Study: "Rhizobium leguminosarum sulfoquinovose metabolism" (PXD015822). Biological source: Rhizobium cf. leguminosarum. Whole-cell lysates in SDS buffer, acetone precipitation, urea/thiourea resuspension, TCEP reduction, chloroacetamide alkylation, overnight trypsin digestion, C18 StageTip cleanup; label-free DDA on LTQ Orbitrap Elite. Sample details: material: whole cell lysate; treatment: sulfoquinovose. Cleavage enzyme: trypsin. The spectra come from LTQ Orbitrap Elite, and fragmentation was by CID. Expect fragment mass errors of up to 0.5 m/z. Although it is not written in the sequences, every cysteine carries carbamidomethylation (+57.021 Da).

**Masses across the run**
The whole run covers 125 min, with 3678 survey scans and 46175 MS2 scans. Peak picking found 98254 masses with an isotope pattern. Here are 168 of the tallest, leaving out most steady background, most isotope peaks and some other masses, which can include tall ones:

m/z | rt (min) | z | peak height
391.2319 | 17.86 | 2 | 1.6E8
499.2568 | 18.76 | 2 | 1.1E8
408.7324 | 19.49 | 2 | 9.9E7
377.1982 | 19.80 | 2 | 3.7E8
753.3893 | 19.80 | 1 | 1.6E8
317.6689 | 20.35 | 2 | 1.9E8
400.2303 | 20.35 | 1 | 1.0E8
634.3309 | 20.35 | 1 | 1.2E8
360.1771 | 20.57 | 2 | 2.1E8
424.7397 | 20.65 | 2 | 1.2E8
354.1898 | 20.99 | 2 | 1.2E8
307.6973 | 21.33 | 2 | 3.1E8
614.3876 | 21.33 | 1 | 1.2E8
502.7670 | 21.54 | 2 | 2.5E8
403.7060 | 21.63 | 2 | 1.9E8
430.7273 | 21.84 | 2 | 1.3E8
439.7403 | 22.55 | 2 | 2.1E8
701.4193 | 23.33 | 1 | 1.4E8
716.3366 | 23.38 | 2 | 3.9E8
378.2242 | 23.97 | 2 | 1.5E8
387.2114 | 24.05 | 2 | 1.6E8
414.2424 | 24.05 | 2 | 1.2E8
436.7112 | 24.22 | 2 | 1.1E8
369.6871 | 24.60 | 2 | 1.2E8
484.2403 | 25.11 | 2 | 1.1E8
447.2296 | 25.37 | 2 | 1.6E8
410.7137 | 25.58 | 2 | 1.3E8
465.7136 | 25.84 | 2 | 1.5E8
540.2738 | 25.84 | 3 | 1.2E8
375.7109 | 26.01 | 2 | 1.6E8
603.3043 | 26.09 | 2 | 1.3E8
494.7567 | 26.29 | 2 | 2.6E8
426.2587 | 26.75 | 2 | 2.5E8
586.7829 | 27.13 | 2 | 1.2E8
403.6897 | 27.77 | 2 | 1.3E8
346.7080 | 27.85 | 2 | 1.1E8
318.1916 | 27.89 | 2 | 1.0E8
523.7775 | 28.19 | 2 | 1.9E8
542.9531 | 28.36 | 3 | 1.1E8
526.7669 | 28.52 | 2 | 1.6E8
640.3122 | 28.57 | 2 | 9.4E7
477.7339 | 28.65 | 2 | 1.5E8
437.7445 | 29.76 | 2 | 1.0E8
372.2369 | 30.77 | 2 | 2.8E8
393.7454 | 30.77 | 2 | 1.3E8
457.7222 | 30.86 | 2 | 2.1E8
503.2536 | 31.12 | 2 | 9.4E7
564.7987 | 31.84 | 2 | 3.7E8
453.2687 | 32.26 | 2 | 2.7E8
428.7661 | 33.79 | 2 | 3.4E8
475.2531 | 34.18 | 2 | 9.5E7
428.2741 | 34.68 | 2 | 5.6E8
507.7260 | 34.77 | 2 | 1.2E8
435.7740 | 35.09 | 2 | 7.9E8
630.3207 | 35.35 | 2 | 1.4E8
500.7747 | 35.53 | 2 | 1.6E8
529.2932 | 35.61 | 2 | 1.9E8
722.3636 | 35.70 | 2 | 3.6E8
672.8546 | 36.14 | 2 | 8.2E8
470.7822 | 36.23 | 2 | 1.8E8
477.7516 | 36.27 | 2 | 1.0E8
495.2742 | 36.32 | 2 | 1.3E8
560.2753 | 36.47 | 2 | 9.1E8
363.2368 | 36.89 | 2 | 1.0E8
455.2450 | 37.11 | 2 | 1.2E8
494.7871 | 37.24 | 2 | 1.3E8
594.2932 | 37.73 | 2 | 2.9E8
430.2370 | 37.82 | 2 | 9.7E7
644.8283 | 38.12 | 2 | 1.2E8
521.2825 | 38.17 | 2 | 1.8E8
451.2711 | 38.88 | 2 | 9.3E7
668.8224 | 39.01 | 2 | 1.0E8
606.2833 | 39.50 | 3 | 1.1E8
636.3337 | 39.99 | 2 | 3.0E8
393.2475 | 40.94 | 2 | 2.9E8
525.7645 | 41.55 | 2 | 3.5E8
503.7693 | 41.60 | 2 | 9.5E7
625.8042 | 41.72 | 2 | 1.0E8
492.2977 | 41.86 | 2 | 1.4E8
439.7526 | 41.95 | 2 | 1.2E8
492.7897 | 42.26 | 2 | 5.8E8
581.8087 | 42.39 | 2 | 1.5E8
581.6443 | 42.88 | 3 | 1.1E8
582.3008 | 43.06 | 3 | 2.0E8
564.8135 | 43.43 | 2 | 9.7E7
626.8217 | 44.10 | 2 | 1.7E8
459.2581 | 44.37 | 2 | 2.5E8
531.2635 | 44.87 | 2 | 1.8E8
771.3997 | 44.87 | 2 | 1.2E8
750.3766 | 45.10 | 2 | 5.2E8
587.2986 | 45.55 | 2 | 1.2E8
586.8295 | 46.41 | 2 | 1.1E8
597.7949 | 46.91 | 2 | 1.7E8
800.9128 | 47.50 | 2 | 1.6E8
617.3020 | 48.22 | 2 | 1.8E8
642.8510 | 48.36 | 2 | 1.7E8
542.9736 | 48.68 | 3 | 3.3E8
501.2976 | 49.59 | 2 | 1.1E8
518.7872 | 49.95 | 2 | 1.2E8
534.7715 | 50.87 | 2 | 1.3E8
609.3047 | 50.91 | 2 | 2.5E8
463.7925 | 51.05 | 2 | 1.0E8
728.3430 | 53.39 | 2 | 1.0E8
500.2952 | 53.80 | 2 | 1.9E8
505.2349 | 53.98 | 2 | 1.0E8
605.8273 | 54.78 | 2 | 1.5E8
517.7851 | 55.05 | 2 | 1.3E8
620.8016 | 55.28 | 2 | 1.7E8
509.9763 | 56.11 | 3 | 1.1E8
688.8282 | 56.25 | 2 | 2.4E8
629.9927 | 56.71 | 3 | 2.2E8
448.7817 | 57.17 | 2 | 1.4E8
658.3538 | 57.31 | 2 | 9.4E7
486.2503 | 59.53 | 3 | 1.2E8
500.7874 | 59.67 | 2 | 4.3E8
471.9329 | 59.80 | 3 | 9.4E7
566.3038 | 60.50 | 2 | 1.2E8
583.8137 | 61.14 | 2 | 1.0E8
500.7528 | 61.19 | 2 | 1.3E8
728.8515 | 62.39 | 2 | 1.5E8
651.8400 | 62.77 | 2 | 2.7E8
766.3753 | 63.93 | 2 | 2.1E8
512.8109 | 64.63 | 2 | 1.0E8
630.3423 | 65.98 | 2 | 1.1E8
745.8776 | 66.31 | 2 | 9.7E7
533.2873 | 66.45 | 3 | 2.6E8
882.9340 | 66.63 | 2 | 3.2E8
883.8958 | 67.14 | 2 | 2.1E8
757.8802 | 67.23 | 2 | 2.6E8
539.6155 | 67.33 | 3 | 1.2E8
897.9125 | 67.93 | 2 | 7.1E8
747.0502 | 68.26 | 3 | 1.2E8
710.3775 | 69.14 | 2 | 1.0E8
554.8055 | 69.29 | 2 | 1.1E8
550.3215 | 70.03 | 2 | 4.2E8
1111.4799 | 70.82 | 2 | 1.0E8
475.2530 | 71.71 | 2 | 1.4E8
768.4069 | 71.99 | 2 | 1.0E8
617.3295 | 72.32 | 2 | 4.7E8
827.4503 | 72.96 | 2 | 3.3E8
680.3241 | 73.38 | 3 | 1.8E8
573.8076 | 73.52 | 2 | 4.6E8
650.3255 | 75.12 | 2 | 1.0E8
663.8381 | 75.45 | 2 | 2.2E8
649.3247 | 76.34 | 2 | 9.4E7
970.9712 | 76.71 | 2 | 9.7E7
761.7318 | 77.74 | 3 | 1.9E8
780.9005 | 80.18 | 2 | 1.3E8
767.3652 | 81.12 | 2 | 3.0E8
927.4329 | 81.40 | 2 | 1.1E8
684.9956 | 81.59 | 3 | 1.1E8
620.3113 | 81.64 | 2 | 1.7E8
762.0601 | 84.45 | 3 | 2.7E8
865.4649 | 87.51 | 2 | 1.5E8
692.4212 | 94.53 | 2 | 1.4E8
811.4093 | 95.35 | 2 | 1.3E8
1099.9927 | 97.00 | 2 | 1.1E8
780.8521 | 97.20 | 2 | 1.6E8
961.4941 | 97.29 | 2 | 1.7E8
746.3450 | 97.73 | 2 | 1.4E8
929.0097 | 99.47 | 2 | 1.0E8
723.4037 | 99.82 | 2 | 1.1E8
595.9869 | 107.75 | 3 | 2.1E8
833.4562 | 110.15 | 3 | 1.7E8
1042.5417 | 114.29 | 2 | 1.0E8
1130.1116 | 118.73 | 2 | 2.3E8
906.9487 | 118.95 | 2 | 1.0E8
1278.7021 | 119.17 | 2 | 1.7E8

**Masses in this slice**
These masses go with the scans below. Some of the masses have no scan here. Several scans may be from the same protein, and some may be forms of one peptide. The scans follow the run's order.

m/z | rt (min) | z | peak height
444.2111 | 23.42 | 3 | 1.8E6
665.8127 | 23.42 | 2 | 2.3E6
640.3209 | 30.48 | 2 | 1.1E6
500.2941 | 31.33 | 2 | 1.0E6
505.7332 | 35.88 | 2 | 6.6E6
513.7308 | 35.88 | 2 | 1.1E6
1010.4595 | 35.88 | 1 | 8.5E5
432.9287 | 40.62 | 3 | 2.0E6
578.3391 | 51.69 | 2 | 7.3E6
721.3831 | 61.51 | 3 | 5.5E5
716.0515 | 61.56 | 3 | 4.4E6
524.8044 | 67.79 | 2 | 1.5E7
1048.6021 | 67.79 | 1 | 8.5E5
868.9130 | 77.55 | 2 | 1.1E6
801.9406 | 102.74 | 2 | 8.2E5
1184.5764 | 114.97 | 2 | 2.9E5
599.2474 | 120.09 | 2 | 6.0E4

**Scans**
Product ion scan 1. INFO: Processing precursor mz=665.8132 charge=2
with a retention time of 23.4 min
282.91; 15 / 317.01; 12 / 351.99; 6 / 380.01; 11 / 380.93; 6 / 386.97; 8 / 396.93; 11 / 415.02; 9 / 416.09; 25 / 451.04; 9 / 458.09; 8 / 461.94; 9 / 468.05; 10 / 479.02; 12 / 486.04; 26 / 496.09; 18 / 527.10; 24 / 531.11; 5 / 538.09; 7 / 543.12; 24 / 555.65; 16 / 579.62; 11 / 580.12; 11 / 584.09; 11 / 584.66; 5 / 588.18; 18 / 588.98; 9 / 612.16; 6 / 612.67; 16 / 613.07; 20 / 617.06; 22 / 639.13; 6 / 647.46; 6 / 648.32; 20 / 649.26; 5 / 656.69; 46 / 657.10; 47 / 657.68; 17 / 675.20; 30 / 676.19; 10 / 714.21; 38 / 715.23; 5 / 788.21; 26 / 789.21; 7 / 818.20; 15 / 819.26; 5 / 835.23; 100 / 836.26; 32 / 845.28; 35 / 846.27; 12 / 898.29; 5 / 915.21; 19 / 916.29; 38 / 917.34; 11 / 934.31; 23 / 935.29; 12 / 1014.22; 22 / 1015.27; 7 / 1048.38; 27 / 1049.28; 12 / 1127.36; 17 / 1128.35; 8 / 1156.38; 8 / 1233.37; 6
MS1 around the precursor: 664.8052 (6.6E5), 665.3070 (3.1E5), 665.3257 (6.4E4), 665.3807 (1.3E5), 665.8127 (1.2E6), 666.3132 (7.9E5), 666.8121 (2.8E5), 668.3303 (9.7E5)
Fragment matches: y3 = 317.01, a4 = 386.97, b4-H2O = 396.93, b4 = 415.02, a5 = 458.09, b5-H2O = 468.05, b5 = 486.04, y10++ = 527.10, y5 = 543.12, y11++ = 555.65, b6 = 617.06, y6-H2O = 639.13, precursor-H2O++ = 656.69, y7 = 714.21, y7 M+1 = 715.23, b8 = 788.21, b8 M+1 = 789.21, y8 = 845.28, y8 M+1 = 846.27, y9-H2O = 898.29, y9 = 916.29, y9 M+1 = 917.34, b10 = 1014.22, b10 M+1 = 1015.27, b11 = 1127.36, b11 M+1 = 1128.35, a12 = 1156.38
Peptide call: YGGHAMGNPELGK
Assignment confidence: very strong, 99%
Alternatives: n/a
Protein: Acetylglutamate kinase (argB, B5ZN33, Rhizobium leguminosarum)

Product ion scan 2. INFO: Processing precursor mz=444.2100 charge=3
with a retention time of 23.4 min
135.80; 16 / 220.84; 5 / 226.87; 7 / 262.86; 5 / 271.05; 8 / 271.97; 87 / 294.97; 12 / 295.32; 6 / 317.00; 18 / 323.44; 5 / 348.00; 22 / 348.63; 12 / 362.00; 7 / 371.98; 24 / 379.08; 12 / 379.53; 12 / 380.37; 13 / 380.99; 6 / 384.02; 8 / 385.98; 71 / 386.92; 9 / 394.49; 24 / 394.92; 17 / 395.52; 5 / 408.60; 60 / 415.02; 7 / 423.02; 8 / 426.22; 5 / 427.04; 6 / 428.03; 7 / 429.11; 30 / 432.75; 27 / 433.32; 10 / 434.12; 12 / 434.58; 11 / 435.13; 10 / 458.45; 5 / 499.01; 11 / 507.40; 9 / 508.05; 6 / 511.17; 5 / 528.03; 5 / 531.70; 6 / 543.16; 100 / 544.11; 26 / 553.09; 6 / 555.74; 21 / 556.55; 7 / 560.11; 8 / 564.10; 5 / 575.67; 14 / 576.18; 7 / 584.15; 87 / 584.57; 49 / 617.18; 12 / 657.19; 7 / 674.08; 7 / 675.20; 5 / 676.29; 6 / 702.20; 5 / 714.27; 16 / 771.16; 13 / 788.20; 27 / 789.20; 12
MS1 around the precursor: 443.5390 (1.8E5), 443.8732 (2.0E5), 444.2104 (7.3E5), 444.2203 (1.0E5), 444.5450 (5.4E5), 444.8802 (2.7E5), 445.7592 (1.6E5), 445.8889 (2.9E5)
The same neutral mass as scan 1, at another charge and at about the same time. Shared peaks include that scan's b4, b6, b8, y3, y5 and y7.
Fragment matches: y5++ = 271.97, y3 = 317.00, y7-H2O++ = 348.63, b8++ = 394.49, b4 = 415.02, y8++ = 423.02, y4-NH3 = 429.11, b9-H2O++ = 434.12, y5 = 543.16, y5 M+1 = 544.11, b11++ = 564.10, y12++ = 584.15, b6 = 617.18, y6 = 657.19, y7 = 714.27, b8 = 788.20, b8 M+1 = 789.20
Peptide call: YGGHAMGNPELGK
Assignment confidence: very strong, 99%
Alternatives: n/a
Protein: Acetylglutamate kinase (argB, B5ZN33, Rhizobium leguminosarum)

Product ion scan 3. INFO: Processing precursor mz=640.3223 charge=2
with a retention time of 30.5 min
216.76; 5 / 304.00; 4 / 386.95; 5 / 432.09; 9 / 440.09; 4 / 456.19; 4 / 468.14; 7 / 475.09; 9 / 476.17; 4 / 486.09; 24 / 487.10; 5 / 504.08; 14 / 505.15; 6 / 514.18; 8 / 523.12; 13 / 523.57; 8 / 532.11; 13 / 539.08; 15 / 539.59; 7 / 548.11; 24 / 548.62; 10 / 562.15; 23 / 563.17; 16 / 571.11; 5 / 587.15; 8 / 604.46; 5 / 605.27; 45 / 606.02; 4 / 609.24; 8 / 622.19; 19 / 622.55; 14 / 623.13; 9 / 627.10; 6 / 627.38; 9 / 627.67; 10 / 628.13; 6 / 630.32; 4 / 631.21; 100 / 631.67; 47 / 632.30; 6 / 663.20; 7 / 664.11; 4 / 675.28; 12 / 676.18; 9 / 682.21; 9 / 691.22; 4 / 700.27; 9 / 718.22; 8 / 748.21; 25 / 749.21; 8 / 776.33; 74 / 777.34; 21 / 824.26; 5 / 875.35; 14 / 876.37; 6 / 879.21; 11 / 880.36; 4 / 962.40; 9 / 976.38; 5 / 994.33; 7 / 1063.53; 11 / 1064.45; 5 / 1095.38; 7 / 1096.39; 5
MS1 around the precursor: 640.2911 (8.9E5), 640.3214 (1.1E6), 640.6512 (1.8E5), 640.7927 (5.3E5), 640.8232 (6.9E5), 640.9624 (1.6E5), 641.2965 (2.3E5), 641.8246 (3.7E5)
Fragment matches: b4-H2O = 386.95, y5 = 475.09, b5-H2O = 486.09, b5-H2O M+1 = 487.10, b5 = 504.08, b5 M+1 = 505.15, y11++ = 532.11, y6 = 562.15, b6-H2O = 587.15, b6 = 605.27, precursor-H2O++ = 631.21, y7 = 675.28, b7-H2O = 700.27, b7 = 718.22, y8 = 776.33, y8 M+1 = 777.34, y9 = 875.35, y9 M+1 = 876.37, y10 = 962.40, y11 = 1063.53, y11 M+1 = 1064.45
Peptide call: TDTSVTLSDAAAK
Assignment confidence: very strong, 99%
Alternatives: n/a
Protein: Heme biosynthesis protein HemY (erpA, A0A179B978, Rhizobium leguminosarum)

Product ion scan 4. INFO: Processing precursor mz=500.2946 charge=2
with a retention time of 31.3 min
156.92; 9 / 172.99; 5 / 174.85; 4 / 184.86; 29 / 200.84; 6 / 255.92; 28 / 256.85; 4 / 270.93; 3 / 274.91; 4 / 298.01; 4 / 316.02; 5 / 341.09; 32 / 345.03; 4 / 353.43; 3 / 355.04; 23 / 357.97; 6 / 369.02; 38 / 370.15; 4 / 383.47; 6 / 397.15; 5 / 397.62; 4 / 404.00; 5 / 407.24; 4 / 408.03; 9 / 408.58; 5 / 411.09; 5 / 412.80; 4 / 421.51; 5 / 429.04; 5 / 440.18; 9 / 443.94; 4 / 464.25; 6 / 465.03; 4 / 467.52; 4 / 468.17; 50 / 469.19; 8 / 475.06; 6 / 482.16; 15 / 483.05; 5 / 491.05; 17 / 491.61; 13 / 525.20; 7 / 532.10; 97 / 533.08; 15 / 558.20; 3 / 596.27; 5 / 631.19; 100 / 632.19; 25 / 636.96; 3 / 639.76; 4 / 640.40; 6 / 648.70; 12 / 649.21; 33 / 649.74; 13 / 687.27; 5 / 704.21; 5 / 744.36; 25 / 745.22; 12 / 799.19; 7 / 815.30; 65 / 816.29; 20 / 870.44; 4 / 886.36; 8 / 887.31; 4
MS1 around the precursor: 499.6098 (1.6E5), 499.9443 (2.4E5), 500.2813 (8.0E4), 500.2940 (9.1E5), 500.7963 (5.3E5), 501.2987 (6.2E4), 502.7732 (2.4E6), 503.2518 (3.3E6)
Fragment matches: a2 = 156.92, b2 = 184.86, b3 = 255.92, y7++ = 316.02, a4 = 341.09, b4 = 369.02, b4 M+1 = 370.15, y4 = 404.00, y9++ = 408.03, a5 = 440.18, b5 = 468.17, b5 M+1 = 469.19, y5 = 475.06, precursor-H2O++ = 491.05, b6 = 525.20, y6 = 532.10, y6 M+1 = 533.08, b7 = 596.27, y7 = 631.19, y7 M+1 = 632.19, y8 = 744.36, y8 M+1 = 745.22, y9 = 815.30, y9 M+1 = 816.29, y10 = 886.36, y10 M+1 = 887.31
Peptide call: IAAIVGAEAGK
Assignment confidence: very strong, 99%
Alternatives: n/a
Protein: Heme biosynthesis protein HemY (erpA, A0A179B978, Rhizobium leguminosarum)

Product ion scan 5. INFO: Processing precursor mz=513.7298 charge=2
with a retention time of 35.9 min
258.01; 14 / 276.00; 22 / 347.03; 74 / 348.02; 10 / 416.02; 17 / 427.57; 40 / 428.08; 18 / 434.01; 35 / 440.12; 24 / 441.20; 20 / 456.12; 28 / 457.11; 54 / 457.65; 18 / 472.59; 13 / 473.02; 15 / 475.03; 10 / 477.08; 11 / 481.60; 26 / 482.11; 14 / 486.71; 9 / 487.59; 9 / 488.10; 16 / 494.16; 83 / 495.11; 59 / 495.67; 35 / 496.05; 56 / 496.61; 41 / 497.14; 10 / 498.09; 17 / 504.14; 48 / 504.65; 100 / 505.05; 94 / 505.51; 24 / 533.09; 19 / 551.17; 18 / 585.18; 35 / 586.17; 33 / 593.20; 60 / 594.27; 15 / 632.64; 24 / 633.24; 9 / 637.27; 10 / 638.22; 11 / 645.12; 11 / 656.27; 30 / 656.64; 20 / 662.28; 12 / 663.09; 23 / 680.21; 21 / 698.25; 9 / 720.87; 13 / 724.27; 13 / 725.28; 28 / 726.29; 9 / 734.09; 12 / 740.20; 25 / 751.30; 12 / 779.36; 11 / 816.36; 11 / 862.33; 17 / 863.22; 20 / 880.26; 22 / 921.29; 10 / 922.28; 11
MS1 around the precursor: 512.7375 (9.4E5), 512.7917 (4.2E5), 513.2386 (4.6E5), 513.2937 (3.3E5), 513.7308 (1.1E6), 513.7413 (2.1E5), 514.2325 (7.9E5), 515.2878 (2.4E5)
Fragment matches: y2-H2O = 258.01, y2 = 276.00, y3 = 347.03, b4-H2O = 416.02, y7++ = 427.57, b4 = 434.01, y8++ = 456.12, y4-NH3 = 477.08, y4 = 494.16, precursor-H2O++ = 504.65, b5 = 533.09, y5 = 593.20, y5 M+1 = 594.27, b6-NH3 = 663.09, b6 = 680.21, y6 = 740.20, b7 = 751.30, b8-H2O = 862.33, b8-NH3 = 863.22, b8 = 880.26
Peptide call: DGNM[Oxidation]VFAEK
Assignment confidence: very strong, 99%
Alternatives: n/a
Protein: Acetylglutamate kinase (argB, B5ZN33, Rhizobium leguminosarum)

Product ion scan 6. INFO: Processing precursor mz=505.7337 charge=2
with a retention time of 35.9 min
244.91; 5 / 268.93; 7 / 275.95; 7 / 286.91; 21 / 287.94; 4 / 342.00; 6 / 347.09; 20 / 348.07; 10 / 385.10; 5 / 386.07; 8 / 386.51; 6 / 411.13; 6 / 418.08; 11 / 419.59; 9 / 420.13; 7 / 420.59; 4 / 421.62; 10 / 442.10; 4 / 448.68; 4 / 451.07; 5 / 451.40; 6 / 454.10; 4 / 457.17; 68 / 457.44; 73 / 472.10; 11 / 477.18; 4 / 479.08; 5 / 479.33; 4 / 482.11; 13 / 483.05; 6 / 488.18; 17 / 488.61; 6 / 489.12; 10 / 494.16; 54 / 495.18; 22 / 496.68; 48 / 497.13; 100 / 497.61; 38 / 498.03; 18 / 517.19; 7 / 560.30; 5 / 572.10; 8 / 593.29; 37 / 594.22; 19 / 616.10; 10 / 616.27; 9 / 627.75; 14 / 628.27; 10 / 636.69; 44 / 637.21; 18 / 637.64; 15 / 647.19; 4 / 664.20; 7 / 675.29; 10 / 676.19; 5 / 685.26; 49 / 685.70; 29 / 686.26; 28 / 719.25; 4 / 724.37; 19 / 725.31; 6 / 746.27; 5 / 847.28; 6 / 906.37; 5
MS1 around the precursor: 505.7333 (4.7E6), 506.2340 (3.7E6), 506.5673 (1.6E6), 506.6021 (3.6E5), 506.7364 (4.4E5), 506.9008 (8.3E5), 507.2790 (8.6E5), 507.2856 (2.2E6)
Against scan 5, this peptide measures about 15.99 Da lighter. Shared peaks include that scan's y2, y3, y4 and y5. Shifted by that mass, divided by the ion's charge: that scan's b4 to 418.08, b5 to 517.19, b6 to 664.20, y6 to 724.37, y7++ to 419.59.
Fragment matches: b3-H2O = 268.93, y2 = 275.95, b3 = 286.91, y3 = 347.09, b4 = 418.08, y7++ = 419.59, y4-NH3 = 477.18, y4 = 494.16, y4 M+1 = 495.18, precursor-H2O++ = 497.13, b5 = 517.19, y5 = 593.29, y5 M+1 = 594.22, b6-NH3 = 647.19, b6 = 664.20, y6 = 724.37, y6 M+1 = 725.31, b8-NH3 = 847.28
Peptide call: DGNMVFAEK
Assignment confidence: very strong, 99%
Alternatives: n/a
Protein: Acetylglutamate kinase (argB, B5ZN33, Rhizobium leguminosarum)

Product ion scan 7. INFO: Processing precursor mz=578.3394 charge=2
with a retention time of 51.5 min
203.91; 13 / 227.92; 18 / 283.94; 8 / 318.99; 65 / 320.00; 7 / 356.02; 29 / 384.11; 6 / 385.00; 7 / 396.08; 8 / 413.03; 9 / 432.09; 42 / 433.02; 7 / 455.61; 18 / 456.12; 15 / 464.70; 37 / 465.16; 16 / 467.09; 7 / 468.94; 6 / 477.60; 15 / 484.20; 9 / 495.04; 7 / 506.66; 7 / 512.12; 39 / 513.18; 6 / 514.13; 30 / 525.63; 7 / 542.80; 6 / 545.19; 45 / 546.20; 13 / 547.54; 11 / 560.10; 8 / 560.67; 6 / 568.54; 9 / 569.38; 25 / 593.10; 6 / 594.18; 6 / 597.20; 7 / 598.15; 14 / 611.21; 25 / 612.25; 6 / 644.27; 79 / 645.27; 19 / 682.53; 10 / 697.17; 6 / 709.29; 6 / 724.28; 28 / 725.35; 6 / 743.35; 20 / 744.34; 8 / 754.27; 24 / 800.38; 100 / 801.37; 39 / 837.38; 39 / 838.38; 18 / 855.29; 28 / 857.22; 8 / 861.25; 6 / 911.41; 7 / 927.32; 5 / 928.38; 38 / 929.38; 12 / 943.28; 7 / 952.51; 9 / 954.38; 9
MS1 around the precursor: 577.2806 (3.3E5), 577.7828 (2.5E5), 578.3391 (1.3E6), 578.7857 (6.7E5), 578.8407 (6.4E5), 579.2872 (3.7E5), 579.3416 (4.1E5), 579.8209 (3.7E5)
Fragment matches: y2 = 203.91, b3 = 227.92, y3 = 318.99, b4 = 356.02, a5 = 385.00, b5-NH3 = 396.08, b5 = 413.03, y4 = 432.09, y4 M+1 = 433.02, y9++ = 464.70, b6-NH3 = 495.04, b6 = 512.12, b6 M+1 = 513.18, y10++ = 514.13, y11++ = 542.80, y5 = 545.19, y5 M+1 = 546.20, precursor-H2O++ = 569.38, b7-H2O = 593.10, b7-NH3 = 594.18, b7 = 611.21, b7 M+1 = 612.25, y6 = 644.27, y6 M+1 = 645.27, b8 = 724.28, y7 = 743.35, y7 M+1 = 744.34, y8 = 800.38, y8 M+1 = 801.37, b9 = 837.38, b9 M+1 = 838.38, y9-NH3 = 911.41, y9 = 928.38, y9 M+1 = 929.38, b10 = 952.51
Peptide call: AGVQGVVILN[Deamidated]GK
Assignment confidence: very strong, 98%
Alternatives: n/a
Protein: Acetylglutamate kinase (argB, B5ZN33, Rhizobium leguminosarum)

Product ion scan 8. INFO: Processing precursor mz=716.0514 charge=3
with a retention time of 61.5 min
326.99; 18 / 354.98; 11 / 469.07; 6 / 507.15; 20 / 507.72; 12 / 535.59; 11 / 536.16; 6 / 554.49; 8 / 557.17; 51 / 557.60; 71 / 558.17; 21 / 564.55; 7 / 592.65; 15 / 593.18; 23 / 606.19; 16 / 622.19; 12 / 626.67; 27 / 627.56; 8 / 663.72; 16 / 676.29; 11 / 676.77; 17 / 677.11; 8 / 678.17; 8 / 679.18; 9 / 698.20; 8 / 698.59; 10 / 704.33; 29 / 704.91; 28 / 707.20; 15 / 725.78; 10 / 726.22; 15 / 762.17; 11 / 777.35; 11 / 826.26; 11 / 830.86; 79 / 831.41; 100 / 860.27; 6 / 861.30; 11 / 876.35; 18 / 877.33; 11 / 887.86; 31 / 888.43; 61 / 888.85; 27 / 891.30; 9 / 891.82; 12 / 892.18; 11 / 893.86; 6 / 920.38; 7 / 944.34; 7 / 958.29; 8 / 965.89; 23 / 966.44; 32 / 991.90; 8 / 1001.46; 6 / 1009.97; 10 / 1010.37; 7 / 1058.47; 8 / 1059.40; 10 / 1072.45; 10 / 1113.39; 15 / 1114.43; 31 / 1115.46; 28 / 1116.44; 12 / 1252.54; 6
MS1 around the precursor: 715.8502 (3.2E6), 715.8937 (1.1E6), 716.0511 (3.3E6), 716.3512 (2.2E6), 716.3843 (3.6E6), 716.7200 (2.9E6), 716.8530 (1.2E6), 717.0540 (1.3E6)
Fragment matches: b5-NH3 = 469.07, y17+++ = 554.49, b12-H2O++ = 564.55, y18+++ or b13-H2O++ = 592.65, y6 = 606.19, y14++ = 676.77, y15++ = 726.22, b8-H2O = 777.35, y17++ = 831.41, y18++ = 888.43, y9 = 944.34, y20++ = 966.44, y10 = 1001.46, y21++ = 1009.97, y11 = 1058.47, y13 = 1252.54
Peptide call: QSGVNPIVVHGGGPQIGAMLSK
Assignment confidence: very strong, 99%
Alternatives: n/a
Protein: a variant or close relative of Acetylglutamate kinase (argB, B5ZN33, Rhizobium leguminosarum)

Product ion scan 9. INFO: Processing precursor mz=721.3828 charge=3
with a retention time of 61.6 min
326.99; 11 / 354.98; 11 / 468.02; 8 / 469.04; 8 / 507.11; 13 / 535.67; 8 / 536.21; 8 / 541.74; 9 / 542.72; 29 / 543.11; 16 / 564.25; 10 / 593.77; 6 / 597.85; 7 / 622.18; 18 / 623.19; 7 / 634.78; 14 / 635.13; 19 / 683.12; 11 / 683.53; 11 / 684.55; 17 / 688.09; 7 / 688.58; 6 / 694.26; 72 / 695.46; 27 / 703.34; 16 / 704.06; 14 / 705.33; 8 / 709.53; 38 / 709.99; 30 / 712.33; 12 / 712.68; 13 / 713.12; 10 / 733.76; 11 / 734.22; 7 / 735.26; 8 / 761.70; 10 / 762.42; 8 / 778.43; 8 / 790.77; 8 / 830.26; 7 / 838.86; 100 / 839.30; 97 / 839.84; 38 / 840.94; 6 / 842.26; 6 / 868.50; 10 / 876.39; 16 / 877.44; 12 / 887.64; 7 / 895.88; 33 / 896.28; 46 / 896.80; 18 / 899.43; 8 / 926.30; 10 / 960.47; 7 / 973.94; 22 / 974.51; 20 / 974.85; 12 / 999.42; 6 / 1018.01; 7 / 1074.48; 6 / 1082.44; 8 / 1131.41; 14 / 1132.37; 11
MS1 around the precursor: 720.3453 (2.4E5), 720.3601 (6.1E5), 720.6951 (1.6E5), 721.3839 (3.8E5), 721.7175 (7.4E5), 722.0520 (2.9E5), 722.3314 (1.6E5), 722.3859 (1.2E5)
Compared with scan 8, this peptide measures about 15.99 Da heavier. Moved by the same mass, divided by the ion's charge: scan 8's y6 to 622.18, y9 to 960.47, y11 to 1074.48, y14++ to 684.55, y15++ to 733.76.
Fragment matches: y18+++ = 597.85, y6 = 622.18, y6 M+1 = 623.19, y13++ = 635.13, y14++ = 684.55, b15-H2O++ = 705.33, y15++ = 733.76, y7 = 735.26, b8-NH3 = 778.43, y17++ = 838.86, y18++ = 896.28, b19-H2O++ = 899.43, y9 = 960.47, y20++ = 973.94, y11 = 1074.48, y12 = 1131.41, y12 M+1 = 1132.37
Peptide call: QSGVNPIVVHGGGPQIGAM[Oxidation]LSK
Assignment confidence: very strong, 99%
Alternatives: n/a
Protein: a variant or close relative of Acetylglutamate kinase (argB, B5ZN33, Rhizobium leguminosarum)

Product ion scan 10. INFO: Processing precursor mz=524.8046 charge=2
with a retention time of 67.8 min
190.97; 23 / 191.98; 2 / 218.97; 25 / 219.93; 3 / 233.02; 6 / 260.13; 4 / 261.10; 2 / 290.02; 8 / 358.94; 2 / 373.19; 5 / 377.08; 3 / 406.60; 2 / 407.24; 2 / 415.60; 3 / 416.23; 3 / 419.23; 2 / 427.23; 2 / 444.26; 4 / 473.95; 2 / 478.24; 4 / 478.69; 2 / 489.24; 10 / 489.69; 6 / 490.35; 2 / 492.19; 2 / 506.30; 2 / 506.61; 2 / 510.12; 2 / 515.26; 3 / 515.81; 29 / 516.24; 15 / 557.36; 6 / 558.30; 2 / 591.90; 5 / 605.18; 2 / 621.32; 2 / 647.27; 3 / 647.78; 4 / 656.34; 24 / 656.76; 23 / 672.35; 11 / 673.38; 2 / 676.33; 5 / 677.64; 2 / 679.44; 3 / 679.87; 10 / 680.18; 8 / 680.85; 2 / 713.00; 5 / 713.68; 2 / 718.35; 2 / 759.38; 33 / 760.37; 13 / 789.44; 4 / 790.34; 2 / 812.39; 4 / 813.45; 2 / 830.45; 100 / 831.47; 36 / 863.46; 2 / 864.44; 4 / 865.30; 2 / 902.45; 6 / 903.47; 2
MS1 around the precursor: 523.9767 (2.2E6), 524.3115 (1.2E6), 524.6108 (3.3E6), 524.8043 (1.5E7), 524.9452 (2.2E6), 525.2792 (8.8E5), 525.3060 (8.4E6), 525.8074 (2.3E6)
Fragment matches: a2 = 190.97, b2 = 218.97, y2 = 260.13, b3 = 290.02, y3 = 373.19, b4 = 377.08, y4 = 444.26, y9++ = 489.24, b5 = 492.19, precursor-H2O++ = 515.81, y5 = 557.36, y5 M+1 = 558.30, b6 = 605.18, y6 = 672.35, y6 M+1 = 673.38, b7 = 676.33, y7 = 759.38, y7 M+1 = 760.37, b8 = 789.44, b8 M+1 = 790.34, y8-H2O = 812.39, y8 = 830.45, y8 M+1 = 831.47, b9 = 902.45, b9 M+1 = 903.47
Peptide call: AFASDIALLK
Assignment confidence: very strong, 99%
Alternatives: n/a
Protein: Acetylglutamate kinase (argB, B5ZN33, Rhizobium leguminosarum)

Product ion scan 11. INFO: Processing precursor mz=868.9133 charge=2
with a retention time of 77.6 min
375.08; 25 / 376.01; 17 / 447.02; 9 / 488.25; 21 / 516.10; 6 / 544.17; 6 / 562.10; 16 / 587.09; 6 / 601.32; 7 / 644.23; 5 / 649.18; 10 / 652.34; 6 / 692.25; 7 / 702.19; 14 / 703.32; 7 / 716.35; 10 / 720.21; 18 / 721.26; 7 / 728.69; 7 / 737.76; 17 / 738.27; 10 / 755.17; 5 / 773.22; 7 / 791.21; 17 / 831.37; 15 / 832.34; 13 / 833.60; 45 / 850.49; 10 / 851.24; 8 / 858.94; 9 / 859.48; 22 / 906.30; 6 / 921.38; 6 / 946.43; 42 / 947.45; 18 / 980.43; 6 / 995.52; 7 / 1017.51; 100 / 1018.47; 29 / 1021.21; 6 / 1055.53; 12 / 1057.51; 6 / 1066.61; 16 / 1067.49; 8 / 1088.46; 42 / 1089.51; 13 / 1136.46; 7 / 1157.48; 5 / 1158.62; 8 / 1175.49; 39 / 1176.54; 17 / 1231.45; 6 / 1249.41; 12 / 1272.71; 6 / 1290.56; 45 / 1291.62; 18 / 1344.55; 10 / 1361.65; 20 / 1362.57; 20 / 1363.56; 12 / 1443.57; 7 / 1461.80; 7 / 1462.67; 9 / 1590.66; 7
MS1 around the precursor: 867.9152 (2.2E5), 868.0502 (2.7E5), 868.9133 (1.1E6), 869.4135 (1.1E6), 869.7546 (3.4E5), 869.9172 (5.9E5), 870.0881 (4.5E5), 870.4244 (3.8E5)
Fragment matches: y3 = 375.08, b4 = 447.02, y4 = 488.25, b5-H2O = 544.17, b5 = 562.10, y5 = 601.32, b6 = 649.18, a7 = 692.25, b7-H2O = 702.19, b7-H2O M+1 = 703.32, y6 = 716.35, b7 = 720.21, b7 M+1 = 721.26, y14++ = 737.76, b8-H2O = 773.22, b8 = 791.21, y7 = 831.37, b9 = 906.30, y8 = 946.43, y8 M+1 = 947.45, y9 = 1017.51, y9 M+1 = 1018.47, b10 = 1021.21, y10 = 1088.46, y10 M+1 = 1089.51, b11 = 1136.46, y11-H2O = 1157.48, y11-NH3 = 1158.62, y11 = 1175.49, y11 M+1 = 1176.54, b12-H2O = 1231.45, b12 = 1249.41, y12 = 1290.56, y12 M+1 = 1291.62, b13-H2O or y13-NH3 = 1344.55, y13 = 1361.65, b13 = 1362.57, b13 M+1 = 1363.56, b14-H2O = 1443.57, b15 = 1590.66
Peptide call: FDLADSAADDDIIVEK
Assignment confidence: very strong, 99%
Alternatives: n/a
Protein: Heme biosynthesis protein HemY (erpA, A0A179B978, Rhizobium leguminosarum)

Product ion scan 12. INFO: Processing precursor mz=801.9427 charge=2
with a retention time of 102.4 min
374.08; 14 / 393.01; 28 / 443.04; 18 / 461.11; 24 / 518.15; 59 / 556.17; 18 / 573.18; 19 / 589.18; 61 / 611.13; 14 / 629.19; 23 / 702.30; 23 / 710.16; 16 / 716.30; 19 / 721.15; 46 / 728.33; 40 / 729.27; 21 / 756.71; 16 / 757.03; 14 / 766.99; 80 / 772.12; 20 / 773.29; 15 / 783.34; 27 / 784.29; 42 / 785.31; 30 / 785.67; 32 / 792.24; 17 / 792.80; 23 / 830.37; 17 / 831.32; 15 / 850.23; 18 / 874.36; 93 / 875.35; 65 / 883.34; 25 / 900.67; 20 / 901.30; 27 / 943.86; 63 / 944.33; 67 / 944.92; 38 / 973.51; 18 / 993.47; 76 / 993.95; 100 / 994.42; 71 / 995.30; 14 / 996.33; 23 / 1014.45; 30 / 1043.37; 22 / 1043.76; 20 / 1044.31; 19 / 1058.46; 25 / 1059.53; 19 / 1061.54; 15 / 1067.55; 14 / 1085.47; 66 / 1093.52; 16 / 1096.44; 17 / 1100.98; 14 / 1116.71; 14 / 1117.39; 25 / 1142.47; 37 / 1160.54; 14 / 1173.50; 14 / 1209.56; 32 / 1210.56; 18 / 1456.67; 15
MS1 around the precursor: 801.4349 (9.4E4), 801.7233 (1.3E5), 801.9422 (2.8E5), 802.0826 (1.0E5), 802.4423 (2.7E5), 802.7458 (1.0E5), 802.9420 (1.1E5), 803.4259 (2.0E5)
Fragment matches: y3 = 374.08, b4 = 443.04, y4 = 461.11, y5 = 518.15, y6 = 589.18, y7 = 702.30, y8-H2O = 783.34, b7-H2O or y8-NH3 = 784.29, precursor-H2O++ = 792.80, b8-H2O = 883.34, b8 = 901.30, b9-H2O = 996.33, b9 = 1014.45, y10 = 1061.54, b10-H2O = 1067.55, b10 = 1085.47, b11 = 1142.47, y11 = 1160.54, b14 = 1456.67
Peptide call: TVEIVEMVLAGSINK
Assignment confidence: very strong, 99%
Alternatives: n/a
Protein: Acetylglutamate kinase (argB, B5ZN33, Rhizobium leguminosarum)

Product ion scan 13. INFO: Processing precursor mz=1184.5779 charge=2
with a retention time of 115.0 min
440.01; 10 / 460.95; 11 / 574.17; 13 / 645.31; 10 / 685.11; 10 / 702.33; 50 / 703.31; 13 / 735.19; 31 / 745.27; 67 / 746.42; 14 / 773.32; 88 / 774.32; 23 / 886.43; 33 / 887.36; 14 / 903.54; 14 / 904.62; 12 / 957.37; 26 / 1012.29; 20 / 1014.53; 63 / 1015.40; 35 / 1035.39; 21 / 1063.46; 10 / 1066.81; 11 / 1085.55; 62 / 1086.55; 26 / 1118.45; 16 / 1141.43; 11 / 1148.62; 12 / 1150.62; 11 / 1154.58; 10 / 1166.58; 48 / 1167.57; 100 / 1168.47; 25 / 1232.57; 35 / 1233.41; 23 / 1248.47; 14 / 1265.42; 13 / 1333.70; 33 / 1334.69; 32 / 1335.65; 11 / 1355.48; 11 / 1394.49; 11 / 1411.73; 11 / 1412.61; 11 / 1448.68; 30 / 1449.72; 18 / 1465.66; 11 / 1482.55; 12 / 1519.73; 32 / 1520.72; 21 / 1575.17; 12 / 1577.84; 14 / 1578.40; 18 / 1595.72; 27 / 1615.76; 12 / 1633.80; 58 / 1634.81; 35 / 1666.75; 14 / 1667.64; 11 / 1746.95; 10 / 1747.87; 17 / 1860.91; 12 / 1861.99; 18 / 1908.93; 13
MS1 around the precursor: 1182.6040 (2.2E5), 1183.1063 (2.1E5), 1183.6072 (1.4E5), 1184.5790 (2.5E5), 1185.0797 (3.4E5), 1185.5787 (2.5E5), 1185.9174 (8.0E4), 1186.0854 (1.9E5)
Fragment matches: y5 = 574.17, y6 = 645.31, y7 = 702.33, y7 M+1 = 703.31, b7 = 735.19, y8 = 773.32, y8 M+1 = 774.32, y9 = 886.43, y9 M+1 = 887.36, y10 = 957.37, y11 = 1014.53, y11 M+1 = 1015.40, b10 = 1035.39, y21++ = 1063.46, y12 = 1085.55, y12 M+1 = 1086.55, b11-H2O = 1118.45, y13 = 1232.57, y13 M+1 = 1233.41, b12-H2O = 1265.42, y14 = 1333.70, y14 M+1 = 1334.69, b14-NH3 = 1394.49, y15 = 1448.68, y15 M+1 = 1449.72, b15-NH3 = 1465.66, b15 = 1482.55, y16 = 1519.73, y16 M+1 = 1520.72, b16 = 1595.72, y17-H2O = 1615.76, y17 = 1633.80, y17 M+1 = 1634.81, b17 = 1666.75, b17 M+1 = 1667.64, y18 = 1746.95, y19 = 1860.91
Peptide call: DGATYNINADTFAGAIAGALNATR
Assignment confidence: very strong, 99%
Alternatives: n/a
Protein: Acetylglutamate kinase (argB, B5ZN33, Rhizobium leguminosarum)

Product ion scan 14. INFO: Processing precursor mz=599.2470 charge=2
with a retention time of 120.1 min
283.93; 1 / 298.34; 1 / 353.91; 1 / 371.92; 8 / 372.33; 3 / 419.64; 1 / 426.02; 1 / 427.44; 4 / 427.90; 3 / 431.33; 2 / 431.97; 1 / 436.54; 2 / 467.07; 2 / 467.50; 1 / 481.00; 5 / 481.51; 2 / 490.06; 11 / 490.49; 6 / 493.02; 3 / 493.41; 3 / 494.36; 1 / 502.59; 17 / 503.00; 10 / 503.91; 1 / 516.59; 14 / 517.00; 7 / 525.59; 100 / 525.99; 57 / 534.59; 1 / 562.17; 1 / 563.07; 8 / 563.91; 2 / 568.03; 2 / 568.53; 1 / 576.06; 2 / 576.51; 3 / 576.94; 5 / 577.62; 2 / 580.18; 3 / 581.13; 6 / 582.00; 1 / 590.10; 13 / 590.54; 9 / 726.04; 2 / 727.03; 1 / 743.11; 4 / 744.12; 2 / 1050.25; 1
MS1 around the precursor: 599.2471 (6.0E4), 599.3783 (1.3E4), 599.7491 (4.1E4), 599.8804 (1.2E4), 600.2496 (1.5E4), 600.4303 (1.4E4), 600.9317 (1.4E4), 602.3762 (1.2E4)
Fragment matches: none
Peptide call: unassigned

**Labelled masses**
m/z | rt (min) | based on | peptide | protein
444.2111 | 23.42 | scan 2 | YGGHAMGNPELGK | argB
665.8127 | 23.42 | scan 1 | YGGHAMGNPELGK | argB
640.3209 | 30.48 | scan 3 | TDTSVTLSDAAAK | erpA
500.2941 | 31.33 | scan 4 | IAAIVGAEAGK | erpA
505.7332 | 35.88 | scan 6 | DGNMVFAEK | argB
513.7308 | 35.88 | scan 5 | DGNM[Oxidation]VFAEK | argB
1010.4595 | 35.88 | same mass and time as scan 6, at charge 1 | DGNMVFAEK | argB
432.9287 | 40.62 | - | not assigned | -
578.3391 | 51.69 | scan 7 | AGVQGVVILN[Deamidated]GK | argB
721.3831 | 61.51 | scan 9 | QSGVNPIVVHGGGPQIGAM[Oxidation]LSK | a variant or close relative of argB
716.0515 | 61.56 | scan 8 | QSGVNPIVVHGGGPQIGAMLSK | a variant or close relative of argB
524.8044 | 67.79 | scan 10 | AFASDIALLK | argB
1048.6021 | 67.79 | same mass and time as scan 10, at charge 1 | AFASDIALLK | argB
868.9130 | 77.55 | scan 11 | FDLADSAADDDIIVEK | erpA
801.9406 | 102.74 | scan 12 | TVEIVEMVLAGSINK | argB
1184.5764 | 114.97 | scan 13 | DGATYNINADTFAGAIAGALNATR | argB
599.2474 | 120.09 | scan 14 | not assigned | -

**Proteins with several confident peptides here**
- Scans 1, 2, 5, 6, 7, 8, 9, 10, 12 and 13: 7 peptides of Acetylglutamate kinase (argB, B5ZN33, Rhizobium leguminosarum) or of its close relatives.
- Scans 3, 4 and 11: 3 peptides of Heme biosynthesis protein HemY (erpA, A0A179B978, Rhizobium leguminosarum). These scans cover residues 2-14, 16-26 and 45-60 of its 110 residues.